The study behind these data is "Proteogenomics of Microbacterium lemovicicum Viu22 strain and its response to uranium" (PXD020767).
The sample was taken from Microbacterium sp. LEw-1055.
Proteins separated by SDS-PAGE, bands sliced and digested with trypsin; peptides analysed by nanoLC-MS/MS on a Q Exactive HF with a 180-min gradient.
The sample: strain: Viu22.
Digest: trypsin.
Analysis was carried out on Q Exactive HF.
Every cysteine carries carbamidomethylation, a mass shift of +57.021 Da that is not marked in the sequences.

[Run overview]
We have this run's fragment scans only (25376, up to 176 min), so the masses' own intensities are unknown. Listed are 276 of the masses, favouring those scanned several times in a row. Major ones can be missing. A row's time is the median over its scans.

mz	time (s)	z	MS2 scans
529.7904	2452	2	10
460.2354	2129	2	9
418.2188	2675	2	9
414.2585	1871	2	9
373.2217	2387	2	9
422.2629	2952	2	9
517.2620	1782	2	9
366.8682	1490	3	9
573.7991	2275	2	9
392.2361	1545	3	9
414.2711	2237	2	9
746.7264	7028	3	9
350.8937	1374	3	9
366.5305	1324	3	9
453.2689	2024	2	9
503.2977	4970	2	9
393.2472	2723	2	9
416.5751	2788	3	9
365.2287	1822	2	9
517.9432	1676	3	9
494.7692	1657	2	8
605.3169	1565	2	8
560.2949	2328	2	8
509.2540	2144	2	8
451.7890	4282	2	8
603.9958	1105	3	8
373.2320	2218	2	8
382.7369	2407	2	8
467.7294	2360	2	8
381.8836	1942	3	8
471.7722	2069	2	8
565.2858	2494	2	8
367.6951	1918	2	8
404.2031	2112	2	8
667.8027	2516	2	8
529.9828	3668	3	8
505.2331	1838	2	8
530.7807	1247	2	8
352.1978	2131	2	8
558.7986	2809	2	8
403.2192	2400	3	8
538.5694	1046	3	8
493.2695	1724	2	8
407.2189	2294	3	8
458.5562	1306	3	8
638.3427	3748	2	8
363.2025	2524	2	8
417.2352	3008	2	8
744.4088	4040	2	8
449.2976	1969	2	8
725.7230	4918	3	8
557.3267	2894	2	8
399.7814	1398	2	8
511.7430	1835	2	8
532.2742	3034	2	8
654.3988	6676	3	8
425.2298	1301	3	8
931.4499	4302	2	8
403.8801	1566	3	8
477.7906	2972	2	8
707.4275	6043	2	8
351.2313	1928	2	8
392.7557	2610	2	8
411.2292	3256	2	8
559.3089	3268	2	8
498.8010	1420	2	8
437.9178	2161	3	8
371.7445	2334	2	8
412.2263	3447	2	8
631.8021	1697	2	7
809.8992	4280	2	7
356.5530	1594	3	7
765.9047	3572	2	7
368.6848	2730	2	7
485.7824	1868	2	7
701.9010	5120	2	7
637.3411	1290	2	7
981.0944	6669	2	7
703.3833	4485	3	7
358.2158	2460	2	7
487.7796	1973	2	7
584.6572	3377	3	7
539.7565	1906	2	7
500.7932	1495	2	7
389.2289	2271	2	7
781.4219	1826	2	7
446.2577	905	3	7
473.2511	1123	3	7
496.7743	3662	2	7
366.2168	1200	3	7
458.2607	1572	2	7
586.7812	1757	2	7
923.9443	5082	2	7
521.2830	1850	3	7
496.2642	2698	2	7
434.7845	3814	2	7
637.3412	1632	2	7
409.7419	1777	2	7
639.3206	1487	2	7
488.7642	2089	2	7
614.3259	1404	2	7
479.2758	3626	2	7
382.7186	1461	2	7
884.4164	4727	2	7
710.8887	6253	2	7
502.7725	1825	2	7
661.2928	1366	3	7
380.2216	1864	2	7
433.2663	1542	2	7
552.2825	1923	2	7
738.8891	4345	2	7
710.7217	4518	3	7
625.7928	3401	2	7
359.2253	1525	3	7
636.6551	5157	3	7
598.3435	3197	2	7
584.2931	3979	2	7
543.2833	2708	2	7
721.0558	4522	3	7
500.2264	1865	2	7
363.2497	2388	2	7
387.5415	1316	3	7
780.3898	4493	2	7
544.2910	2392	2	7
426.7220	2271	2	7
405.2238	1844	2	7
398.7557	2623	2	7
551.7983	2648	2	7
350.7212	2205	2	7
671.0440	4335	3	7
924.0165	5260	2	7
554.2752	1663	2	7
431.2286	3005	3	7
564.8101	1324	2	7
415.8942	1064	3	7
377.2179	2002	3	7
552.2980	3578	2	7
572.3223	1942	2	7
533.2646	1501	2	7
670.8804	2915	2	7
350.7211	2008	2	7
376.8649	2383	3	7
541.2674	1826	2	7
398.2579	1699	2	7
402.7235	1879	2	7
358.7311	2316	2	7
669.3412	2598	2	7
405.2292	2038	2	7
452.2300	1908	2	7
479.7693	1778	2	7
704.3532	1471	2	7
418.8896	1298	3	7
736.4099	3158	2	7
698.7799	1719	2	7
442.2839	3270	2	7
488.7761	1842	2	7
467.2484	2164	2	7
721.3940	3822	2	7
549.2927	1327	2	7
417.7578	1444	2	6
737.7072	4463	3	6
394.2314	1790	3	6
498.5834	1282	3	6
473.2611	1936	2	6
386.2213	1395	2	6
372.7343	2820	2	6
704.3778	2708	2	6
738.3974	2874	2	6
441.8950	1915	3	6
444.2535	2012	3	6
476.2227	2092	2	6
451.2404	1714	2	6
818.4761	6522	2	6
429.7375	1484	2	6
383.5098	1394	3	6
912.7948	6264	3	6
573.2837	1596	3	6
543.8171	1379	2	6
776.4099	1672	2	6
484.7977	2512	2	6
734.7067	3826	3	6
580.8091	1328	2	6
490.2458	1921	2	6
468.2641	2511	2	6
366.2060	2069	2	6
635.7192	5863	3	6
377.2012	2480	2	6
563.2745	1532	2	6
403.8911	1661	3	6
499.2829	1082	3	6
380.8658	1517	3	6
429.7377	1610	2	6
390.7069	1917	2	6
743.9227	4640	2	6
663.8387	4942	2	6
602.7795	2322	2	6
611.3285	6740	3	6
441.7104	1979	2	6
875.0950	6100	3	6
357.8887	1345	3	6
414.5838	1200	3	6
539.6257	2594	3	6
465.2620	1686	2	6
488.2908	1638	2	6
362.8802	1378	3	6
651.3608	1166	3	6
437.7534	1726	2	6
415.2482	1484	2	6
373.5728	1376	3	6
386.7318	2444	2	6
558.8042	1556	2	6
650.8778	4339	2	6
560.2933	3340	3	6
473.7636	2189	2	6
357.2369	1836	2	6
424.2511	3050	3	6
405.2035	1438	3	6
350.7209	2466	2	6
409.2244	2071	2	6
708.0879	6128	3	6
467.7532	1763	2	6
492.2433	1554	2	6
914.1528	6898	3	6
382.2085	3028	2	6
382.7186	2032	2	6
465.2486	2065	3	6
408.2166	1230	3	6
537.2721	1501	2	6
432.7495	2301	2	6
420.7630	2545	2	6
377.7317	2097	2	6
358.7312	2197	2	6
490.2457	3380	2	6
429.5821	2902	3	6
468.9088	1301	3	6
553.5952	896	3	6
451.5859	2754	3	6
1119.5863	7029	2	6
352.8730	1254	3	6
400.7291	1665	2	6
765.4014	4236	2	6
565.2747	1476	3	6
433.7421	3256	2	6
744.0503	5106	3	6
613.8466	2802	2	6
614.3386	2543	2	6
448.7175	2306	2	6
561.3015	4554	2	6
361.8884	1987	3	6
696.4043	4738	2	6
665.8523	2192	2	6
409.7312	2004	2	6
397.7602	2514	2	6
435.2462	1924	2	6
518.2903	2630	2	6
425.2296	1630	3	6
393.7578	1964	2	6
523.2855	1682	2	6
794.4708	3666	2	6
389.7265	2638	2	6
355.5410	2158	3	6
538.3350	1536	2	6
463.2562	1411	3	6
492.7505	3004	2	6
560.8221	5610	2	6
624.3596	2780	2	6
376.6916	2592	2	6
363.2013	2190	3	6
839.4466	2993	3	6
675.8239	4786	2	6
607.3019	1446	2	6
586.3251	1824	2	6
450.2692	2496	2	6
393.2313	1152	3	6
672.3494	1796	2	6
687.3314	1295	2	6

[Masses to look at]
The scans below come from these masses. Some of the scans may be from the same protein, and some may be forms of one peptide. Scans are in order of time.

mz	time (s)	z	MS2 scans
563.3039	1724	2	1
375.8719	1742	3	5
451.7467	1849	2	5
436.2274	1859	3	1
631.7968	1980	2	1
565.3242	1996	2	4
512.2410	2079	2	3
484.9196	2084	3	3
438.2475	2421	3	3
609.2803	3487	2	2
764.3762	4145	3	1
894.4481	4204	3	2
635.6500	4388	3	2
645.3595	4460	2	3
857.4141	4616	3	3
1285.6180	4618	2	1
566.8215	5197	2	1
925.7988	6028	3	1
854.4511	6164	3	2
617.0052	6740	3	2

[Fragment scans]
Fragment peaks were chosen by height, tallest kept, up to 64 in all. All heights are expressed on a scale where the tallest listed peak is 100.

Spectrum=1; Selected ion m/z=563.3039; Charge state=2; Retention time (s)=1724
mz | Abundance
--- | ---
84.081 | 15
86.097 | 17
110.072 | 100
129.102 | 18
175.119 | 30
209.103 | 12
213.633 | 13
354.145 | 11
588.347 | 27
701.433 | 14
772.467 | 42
Peptide call: DTHALSQVVR
Probability correct: 0.90
Source protein: a variant or close relative of Ribonuclease J (rnj, A0A2T7WX70, Microbacterium testaceum)
Peak assignments:
  175.119 y1 +R
  588.347 y5
  701.433 y6 +L
  772.467 y7 +A
  354.145 b3 +DTH
  209.103 internal HA
  86.097 L/I immonium
  110.072 H immonium

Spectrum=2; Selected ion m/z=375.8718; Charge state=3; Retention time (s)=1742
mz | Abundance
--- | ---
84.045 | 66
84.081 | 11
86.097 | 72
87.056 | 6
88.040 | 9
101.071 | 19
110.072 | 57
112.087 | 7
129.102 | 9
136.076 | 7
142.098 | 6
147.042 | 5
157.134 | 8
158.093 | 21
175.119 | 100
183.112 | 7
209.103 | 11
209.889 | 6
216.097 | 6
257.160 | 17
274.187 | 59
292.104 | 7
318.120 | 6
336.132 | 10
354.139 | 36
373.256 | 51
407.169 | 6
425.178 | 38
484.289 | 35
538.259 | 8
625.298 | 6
Peptide call: DTHALSQVVR
Probability correct: 0.99
Source protein: a variant or close relative of Ribonuclease J (rnj, A0A2T7WX70, Microbacterium testaceum)
Peak assignments:
  175.119 y1 +R
  274.187 y2 +V
  373.256 y3 +V
  354.139 b3 +DTH
  425.178 b4 +A
  538.259 b5 +L
  625.298 b6 +S
  158.093 y1-NH3
  257.160 y2-NH3
  484.289 y4-NH3
  336.132 b3-H2O
  407.169 b4-H2O
  88.040 a1
  209.103 internal HA
  216.097 internal SQ
  84.045 Q-NH3 immonium
  86.097 L/I immonium
  101.071 Q immonium
  110.072 H immonium
  112.087 R-NH3 immonium

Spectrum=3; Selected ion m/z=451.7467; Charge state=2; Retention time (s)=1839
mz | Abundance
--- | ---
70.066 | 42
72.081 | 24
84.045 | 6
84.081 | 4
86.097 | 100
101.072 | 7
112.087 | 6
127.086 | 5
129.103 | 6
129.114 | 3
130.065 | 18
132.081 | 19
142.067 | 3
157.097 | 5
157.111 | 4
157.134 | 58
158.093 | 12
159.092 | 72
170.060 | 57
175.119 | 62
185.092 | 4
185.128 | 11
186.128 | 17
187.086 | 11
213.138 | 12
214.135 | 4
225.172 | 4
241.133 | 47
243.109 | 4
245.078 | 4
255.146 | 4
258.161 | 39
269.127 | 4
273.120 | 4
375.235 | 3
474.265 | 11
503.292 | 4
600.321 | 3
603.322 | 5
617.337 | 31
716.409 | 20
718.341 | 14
Peptide call: WVNQSLR
Probability correct: 0.99
Source protein: Ribonuclease J (rnj, A0A2T7WX70, Microbacterium testaceum)
Peak assignments:
  175.119 y1 +R
  375.235 y3 +SL
  503.292 y4 +Q
  617.337 y5 +N
  716.409 y6 +V
  158.093 y1-NH3
  258.161 a2
  243.109 internal NQ
  72.081 V immonium
  84.045 Q-NH3 immonium
  86.097 L/I immonium
  101.072 Q immonium
  112.087 R-NH3 immonium
  129.114 R immonium
  159.092 W immonium

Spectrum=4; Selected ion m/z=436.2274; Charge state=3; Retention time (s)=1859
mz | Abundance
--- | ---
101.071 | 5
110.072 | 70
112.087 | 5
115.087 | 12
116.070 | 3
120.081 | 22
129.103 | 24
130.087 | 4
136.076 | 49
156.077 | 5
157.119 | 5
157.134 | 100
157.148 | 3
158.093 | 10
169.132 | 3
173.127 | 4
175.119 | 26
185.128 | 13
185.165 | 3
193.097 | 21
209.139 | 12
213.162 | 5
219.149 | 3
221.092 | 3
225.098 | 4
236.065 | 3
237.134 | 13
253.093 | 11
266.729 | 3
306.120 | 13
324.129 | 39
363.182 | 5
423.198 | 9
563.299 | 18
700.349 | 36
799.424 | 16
Peptide call: AIADHVHSLGMR
Probability correct: 0.99
Peak assignments:
  175.119 y1 +R
  363.182 y3 +GM
  563.299 y5 +SL
  700.349 y6 +H
  799.424 y7 +V
  185.128 b2 +AI
  158.093 y1-NH3
  157.134 a2
  209.139 internal HV-CO
  225.098 internal HS
  237.134 internal HV
  253.093 internal DH
  324.129 internal ADH
  423.198 internal ADHV
  110.072 H immonium
  112.087 R-NH3 immonium

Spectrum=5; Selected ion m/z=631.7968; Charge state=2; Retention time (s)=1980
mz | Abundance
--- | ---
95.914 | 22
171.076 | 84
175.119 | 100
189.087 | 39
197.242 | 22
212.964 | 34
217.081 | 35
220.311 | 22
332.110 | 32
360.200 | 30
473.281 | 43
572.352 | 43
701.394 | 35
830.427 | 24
Peptide call: TDDTEEVIANR
Probability correct: 0.99
Peak assignments:
  175.119 y1 +R
  360.200 y3 +AN
  473.281 y4 +I
  572.352 y5 +V
  701.394 y6 +E
  830.427 y7 +E
  217.081 b2 +TD
  332.110 b3 +D
  189.087 a2

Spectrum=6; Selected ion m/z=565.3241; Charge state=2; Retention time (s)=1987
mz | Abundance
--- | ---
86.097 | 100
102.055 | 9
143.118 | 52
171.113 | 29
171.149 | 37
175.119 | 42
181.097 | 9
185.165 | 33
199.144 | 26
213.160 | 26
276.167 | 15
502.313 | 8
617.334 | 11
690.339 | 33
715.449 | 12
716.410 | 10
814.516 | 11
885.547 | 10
Peptide call: GLELVDQAKR as its M+1 isotope
Probability correct: 0.95
Peak assignments:
  175.119 y1 +R
  502.313 y4 +QAK
  617.334 y5 +D
  716.410 y6 +V
  171.113 b2 +GL
  143.118 a2
  185.165 internal LV-CO
  213.160 internal LV
  86.097 L/I immonium
  102.055 E immonium

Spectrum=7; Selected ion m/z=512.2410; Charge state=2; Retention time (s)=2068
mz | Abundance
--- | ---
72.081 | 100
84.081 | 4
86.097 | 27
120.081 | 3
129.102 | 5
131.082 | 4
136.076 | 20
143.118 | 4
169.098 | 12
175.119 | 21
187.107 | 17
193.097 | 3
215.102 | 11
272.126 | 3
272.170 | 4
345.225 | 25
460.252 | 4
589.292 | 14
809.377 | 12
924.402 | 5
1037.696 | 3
Peptide call: VDGYEDGLR
Probability correct: 0.99
Peak assignments:
  175.119 y1 +R
  345.225 y3 +GL
  460.252 y4 +D
  589.292 y5 +E
  809.377 y7 +GY
  924.402 y8 +D
  215.102 b2 +VD
  272.126 b3 +G
  187.107 a2
  72.081 V immonium
  86.097 L/I immonium
  136.076 Y immonium

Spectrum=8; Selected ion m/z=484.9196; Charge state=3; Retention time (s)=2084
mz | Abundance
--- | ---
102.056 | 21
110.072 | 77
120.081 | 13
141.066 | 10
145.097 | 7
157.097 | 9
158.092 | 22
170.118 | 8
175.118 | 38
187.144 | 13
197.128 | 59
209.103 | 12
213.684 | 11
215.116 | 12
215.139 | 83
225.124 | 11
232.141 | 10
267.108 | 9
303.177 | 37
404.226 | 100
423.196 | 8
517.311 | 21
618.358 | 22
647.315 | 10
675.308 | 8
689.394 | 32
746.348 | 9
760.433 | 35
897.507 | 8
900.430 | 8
Peptide call: ELSPEHAATLTAGR
Probability correct: 0.99
Peak assignments:
  175.118 y1 +R
  232.141 y2 +G
  303.177 y3 +A
  404.226 y4 +T
  517.311 y5 +L
  618.358 y6 +T
  689.394 y7 +A
  760.433 y8 +A
  158.092 y1-NH3
  215.116 y2-NH3
  225.124 b2-H2O
  675.308 b6-H2O
  746.348 b7-H2O
  102.056 a1
  215.139 a2
  209.103 internal HA
  267.108 internal EH
  110.072 H immonium

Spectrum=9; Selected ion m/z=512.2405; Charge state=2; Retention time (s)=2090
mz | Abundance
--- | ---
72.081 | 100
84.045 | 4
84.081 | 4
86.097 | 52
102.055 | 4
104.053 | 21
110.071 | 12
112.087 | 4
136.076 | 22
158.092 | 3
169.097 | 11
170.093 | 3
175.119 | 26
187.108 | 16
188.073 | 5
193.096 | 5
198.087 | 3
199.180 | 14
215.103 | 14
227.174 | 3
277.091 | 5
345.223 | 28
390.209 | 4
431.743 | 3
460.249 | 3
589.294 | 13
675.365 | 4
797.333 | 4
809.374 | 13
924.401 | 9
The same precursor as scan 7 and at about the same time. Shared peaks include that scan's b2, y1, y3, y4, y5, y7 and y8.
Peptide call: VDGYEDGLR
Probability correct: 0.99
Peak assignments:
  175.119 y1 +R
  345.223 y3 +GL
  460.249 y4 +D
  589.294 y5 +E
  809.374 y7 +GY
  924.401 y8 +D
  215.103 b2 +VD
  158.092 y1-NH3
  187.108 a2
  72.081 V immonium
  84.045 E-H2O immonium
  86.097 L/I immonium
  102.055 E immonium
  112.087 R-NH3 immonium
  136.076 Y immonium

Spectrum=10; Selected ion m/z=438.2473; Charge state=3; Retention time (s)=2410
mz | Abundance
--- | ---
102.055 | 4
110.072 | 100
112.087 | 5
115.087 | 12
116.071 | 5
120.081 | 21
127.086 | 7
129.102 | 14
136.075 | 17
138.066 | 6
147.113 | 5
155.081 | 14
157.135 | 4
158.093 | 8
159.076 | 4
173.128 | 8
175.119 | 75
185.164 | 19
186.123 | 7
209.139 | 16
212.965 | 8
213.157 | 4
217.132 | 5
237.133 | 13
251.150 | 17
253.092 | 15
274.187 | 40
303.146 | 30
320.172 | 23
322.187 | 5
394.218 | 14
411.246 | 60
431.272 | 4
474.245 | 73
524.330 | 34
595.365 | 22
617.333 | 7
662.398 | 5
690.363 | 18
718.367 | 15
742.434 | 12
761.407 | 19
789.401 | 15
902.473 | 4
Peptide call: unknown

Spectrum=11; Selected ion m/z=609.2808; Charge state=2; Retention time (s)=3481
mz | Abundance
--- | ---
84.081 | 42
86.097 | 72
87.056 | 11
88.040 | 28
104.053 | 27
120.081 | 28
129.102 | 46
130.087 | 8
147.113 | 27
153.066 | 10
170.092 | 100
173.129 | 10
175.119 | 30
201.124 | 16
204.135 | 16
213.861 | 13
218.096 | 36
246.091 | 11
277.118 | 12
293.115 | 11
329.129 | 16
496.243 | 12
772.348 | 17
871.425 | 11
Peptide call: NMTVFEYEGK
Probability correct: 0.99
Source protein: a variant or close relative of Ribonuclease J (rnj, A0A2T7WX70, Microbacterium testaceum)
Peak assignments:
  147.113 y1 +K
  204.135 y2 +G
  496.243 y4 +YE
  772.348 y6 +FE
  871.425 y7 +V
  246.091 b2 +NM
  129.102 y1-H2O
  130.087 y1-NH3
  329.129 b3-H2O
  87.056 a1
  218.096 a2
  84.081 K-NH3 immonium
  104.053 M immonium
  120.081 F immonium

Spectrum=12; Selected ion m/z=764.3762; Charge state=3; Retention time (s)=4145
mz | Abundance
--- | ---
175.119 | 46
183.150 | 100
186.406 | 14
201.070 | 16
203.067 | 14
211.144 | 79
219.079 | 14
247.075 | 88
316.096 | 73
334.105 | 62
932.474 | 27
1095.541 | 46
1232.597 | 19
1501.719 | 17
Peptide call: MDSVPIFPATHYAAGTETVQR
Probability correct: 0.90
Peak assignments:
  175.119 y1 +R
  932.474 y9
  1095.541 y10 +Y
  1232.597 y11 +H
  247.075 b2 +MD
  334.105 b3 +S
  1501.719 b14
  316.096 b3-H2O
  219.079 a2
  183.150 internal PI-CO
  203.067 internal DS
  211.144 internal PI

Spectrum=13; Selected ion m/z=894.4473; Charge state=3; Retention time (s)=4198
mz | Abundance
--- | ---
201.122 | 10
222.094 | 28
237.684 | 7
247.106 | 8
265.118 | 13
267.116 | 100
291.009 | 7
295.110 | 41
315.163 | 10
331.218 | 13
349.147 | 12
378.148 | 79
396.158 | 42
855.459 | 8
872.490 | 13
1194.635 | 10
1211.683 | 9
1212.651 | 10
Peptide call: MYTVNAYAAPSATEPLEPTTIERR
Probability correct: 0.60
Alternatives: another sequence or form (confidence 0.40)
Peak assignments:
  331.218 y2 +RR
  872.490 y7
  1211.683 y10 +PLE
  295.110 b2 +MY
  396.158 b3 +T
  855.459 y7-NH3
  1194.635 y10-NH3
  378.148 b3-H2O
  267.116 a2
  201.122 internal TV
  247.106 internal YT-H2O
  265.118 internal YT
  315.163 internal TVN
  349.147 internal NAY

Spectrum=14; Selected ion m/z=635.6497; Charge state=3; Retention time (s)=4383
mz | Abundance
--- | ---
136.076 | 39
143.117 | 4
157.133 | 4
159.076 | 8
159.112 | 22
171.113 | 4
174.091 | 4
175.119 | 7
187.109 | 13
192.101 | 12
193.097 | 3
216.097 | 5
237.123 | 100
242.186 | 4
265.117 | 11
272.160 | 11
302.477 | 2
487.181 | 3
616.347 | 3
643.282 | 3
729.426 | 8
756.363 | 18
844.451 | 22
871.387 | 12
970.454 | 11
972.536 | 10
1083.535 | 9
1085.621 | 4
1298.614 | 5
Peptide call: TYTGLASQLVDLRHDES
Probability correct: 0.99
Peak assignments:
  487.181 y4
  643.282 y5 +R
  756.363 y6 +L
  871.387 y7 +D
  970.454 y8 +V
  1083.535 y9 +L
  1298.614 y11 +SQ
  265.117 b2 +TY
  237.123 a2
  143.117 internal GL-CO
  159.076 internal TG
  171.113 internal GL
  216.097 internal SQ
  272.160 internal TGL
  136.076 Y immonium

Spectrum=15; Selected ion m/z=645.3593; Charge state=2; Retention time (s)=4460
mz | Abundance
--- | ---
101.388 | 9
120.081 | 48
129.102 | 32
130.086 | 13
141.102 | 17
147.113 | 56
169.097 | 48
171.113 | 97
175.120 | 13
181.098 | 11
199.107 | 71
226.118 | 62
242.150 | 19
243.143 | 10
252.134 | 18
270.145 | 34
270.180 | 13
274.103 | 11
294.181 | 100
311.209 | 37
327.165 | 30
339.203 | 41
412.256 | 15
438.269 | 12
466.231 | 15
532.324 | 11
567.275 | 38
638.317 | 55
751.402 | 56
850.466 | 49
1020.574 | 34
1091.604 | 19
Peptide call: TPAGLVLATGDFK
Probability correct: 0.99
Source protein: Ribonuclease J (rnj, A0A2T7WX70, Microbacterium testaceum)
Peak assignments:
  147.113 y1 +K
  294.181 y2 +F
  466.231 y4 +GD
  567.275 y5 +T
  638.317 y6 +A
  751.402 y7 +L
  850.466 y8 +V
  1020.574 y10 +GL
  1091.604 y11 +A
  199.107 b2 +TP
  270.145 b3 +A
  327.165 b4 +G
  129.102 y1-H2O
  130.086 y1-NH3
  181.098 b2-H2O
  252.134 b3-H2O
  171.113 a2
  242.150 a3
  141.102 internal PA-CO
  169.097 internal PA
  226.118 internal PAG
  270.180 internal GLV
  274.103 internal TGD
  339.203 internal PAGL
  438.269 internal PAGLV
  120.081 F immonium

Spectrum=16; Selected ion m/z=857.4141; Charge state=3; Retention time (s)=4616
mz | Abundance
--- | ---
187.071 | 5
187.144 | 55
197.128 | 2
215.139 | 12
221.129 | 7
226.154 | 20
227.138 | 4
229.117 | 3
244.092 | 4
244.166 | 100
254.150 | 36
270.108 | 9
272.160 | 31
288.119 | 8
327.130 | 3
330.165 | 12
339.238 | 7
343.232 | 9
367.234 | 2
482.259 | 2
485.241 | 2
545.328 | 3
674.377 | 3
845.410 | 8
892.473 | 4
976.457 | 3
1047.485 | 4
Peptide call: GITIDATFGDSGDADNKAFETTVPK
Probability correct: 0.90
Peak assignments:
  244.166 y2 +PK
  343.232 y3 +V
  545.328 y5 +TT
  674.377 y6 +E
  892.473 y8 +AF
  272.160 b3 +GIT
  226.154 y2-H2O
  227.138 y2-NH3
  254.150 b3-H2O
  367.234 b4-H2O
  482.259 b5-H2O
  187.071 internal DA
  187.144 internal IT-CO
  197.128 internal VP
  215.139 internal IT
  229.117 internal ID
  244.092 internal GDA
  270.108 internal DAT-H2O
  288.119 internal DAT
  330.165 internal TID

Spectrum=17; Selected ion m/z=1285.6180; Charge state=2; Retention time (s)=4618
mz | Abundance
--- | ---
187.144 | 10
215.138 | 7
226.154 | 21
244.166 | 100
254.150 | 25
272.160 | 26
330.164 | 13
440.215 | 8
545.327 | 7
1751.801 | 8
Same neutral mass as scan 16, at another charge and at about the same time. Recurring here: scan 16's b3, y2 and y5.
Peptide call: GITIDATFGDSGDADNKAFETTVPK
Probability correct: 0.60
Alternatives: another sequence or form (confidence 0.40)
Peak assignments:
  244.166 y2 +PK
  545.327 y5 +TTV
  1751.801 y17
  272.160 b3 +GIT
  226.154 y2-H2O
  254.150 b3-H2O
  187.144 internal IT-CO
  215.138 internal IT
  330.164 internal TID

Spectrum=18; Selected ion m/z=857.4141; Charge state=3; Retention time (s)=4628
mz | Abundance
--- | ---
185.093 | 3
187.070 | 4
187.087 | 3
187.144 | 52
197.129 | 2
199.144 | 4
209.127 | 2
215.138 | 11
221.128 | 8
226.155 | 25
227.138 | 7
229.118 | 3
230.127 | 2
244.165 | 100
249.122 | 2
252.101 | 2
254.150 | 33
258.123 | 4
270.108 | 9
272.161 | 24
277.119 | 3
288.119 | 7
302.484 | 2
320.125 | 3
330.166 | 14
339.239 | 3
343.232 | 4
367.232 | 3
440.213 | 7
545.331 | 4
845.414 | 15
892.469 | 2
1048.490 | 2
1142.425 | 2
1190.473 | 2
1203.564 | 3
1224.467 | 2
The same precursor as scan 16 and at about the same time. The peaks in common include that scan's b3, y2, y3, y5 and y8.
Peptide call: GITIDATFGDSGDADNKAFETTVPK
Probability correct: 0.60
Alternatives: another sequence or form (confidence 0.40)
Peak assignments:
  244.165 y2 +PK
  343.232 y3 +V
  545.331 y5 +TT
  892.469 y8 +AFE
  272.161 b3 +GIT
  226.155 y2-H2O
  227.138 y2-NH3
  254.150 b3-H2O
  367.232 b4-H2O
  1203.564 b24-H2O^2+
  187.070 internal DA
  187.144 internal IT-CO
  197.129 internal VP
  215.138 internal IT
  221.128 internal TF-CO
  229.118 internal ID
  249.122 internal TF
  270.108 internal DAT-H2O
  277.119 internal FE
  288.119 internal DAT
  320.125 internal FGD
  330.166 internal TID

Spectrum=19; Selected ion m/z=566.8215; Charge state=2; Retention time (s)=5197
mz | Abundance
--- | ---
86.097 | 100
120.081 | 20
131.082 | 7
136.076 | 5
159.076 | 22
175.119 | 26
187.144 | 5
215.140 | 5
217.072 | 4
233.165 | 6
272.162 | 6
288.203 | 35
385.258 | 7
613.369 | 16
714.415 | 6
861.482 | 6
Peptide call: SALFTPLDLR
Probability correct: 0.99
Peak assignments:
  175.119 y1 +R
  288.203 y2 +L
  613.369 y5 +PLD
  714.415 y6 +T
  861.482 y7 +F
  159.076 b2 +SA
  272.162 b3 +L
  131.082 a2
  86.097 L/I immonium
  120.081 F immonium

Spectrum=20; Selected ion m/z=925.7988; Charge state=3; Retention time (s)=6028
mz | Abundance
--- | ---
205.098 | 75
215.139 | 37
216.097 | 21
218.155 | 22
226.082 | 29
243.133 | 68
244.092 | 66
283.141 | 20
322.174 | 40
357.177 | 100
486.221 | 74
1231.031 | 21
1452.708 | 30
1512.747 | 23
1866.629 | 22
Peptide call: IENEIQPINARPHPFEYELYFGV
Probability correct: 0.60
Alternatives: another sequence or form (confidence 0.40)
Peak assignments:
  322.174 y3 +FGV
  243.133 b2 +IE
  357.177 b3 +N
  486.221 b4 +E
  215.139 a2
  205.098 internal FG
  216.097 internal EN-CO
  226.082 internal EN-H2O
  244.092 internal EN

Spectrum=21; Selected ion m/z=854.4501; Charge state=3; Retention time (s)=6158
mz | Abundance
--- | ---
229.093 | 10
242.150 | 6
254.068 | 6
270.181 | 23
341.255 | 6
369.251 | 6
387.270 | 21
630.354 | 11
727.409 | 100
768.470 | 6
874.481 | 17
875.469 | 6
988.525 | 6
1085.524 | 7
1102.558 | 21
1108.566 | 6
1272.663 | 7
Peptide call: LGVVQGTLQETYAVNNFPGADLVR
Probability correct: 0.90
Peak assignments:
  387.270 y3 +LVR
  630.354 y6 +GAD
  727.409 y7 +P
  874.481 y8 +F
  988.525 y9 +N
  1102.558 y10 +N
  1272.663 y12 +AV
  270.181 b3 +LGV
  369.251 b4 +V
  768.470 b8
  1085.524 y10-NH3
  341.255 a4
  229.093 internal NN
  242.150 internal LQ

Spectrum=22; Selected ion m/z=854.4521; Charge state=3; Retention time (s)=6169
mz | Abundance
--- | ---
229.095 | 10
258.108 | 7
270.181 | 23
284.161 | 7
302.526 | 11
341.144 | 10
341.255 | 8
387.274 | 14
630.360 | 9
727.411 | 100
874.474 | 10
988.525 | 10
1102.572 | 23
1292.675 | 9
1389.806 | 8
The same precursor as scan 21 and at about the same time. The peaks in common include that scan's b3, y3, y6, y7, y8, y9 and y10.
Peptide call: LGVVQGTLQETYAVNNFPGADLVR
Probability correct: 0.90
Peak assignments:
  387.274 y3 +LVR
  630.360 y6 +GAD
  727.411 y7 +P
  874.474 y8 +F
  988.525 y9 +N
  1102.572 y10 +N
  270.181 b3 +LGV
  229.095 internal NN
  258.108 internal QE

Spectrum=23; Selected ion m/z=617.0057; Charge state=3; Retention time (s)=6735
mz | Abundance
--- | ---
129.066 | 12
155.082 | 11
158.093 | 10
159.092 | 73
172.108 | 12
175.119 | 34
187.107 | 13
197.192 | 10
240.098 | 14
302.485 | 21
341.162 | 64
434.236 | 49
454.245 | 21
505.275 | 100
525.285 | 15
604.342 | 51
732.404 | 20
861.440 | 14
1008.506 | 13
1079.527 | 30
Peptide call: not identified

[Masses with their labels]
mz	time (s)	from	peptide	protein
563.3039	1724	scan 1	DTHALSQVVR	a variant or close relative of rnj
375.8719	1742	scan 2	DTHALSQVVR	a variant or close relative of rnj
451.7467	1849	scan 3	WVNQSLR	rnj
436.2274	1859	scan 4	AIADHVHSLGMR	-
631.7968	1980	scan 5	TDDTEEVIANR	-
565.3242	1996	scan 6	GLELVDQAKR as its M+1 isotope	-
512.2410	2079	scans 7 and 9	VDGYEDGLR	-
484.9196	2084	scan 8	ELSPEHAATLTAGR	-
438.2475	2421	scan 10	unlabelled	-
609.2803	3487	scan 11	NMTVFEYEGK	a variant or close relative of rnj
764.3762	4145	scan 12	MDSVPIFPATHYAAGTETVQR	-
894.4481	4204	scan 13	MYTVNAYAAPSATEPLEPTTIERR (uncertain)	-
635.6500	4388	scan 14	TYTGLASQLVDLRHDES	-
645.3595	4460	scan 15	TPAGLVLATGDFK	rnj
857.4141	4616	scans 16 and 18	GITIDATFGDSGDADNKAFETTVPK	-
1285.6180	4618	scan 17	GITIDATFGDSGDADNKAFETTVPK (uncertain)	-
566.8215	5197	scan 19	SALFTPLDLR	-
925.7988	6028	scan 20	IENEIQPINARPHPFEYELYFGV (uncertain)	-
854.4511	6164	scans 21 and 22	LGVVQGTLQETYAVNNFPGADLVR	-
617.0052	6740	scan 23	unlabelled	-

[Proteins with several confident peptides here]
- Scans 1, 2, 3, 11 and 15: 4 peptides of Ribonuclease J (rnj, A0A2T7WX70, Microbacterium testaceum) or of its close relatives.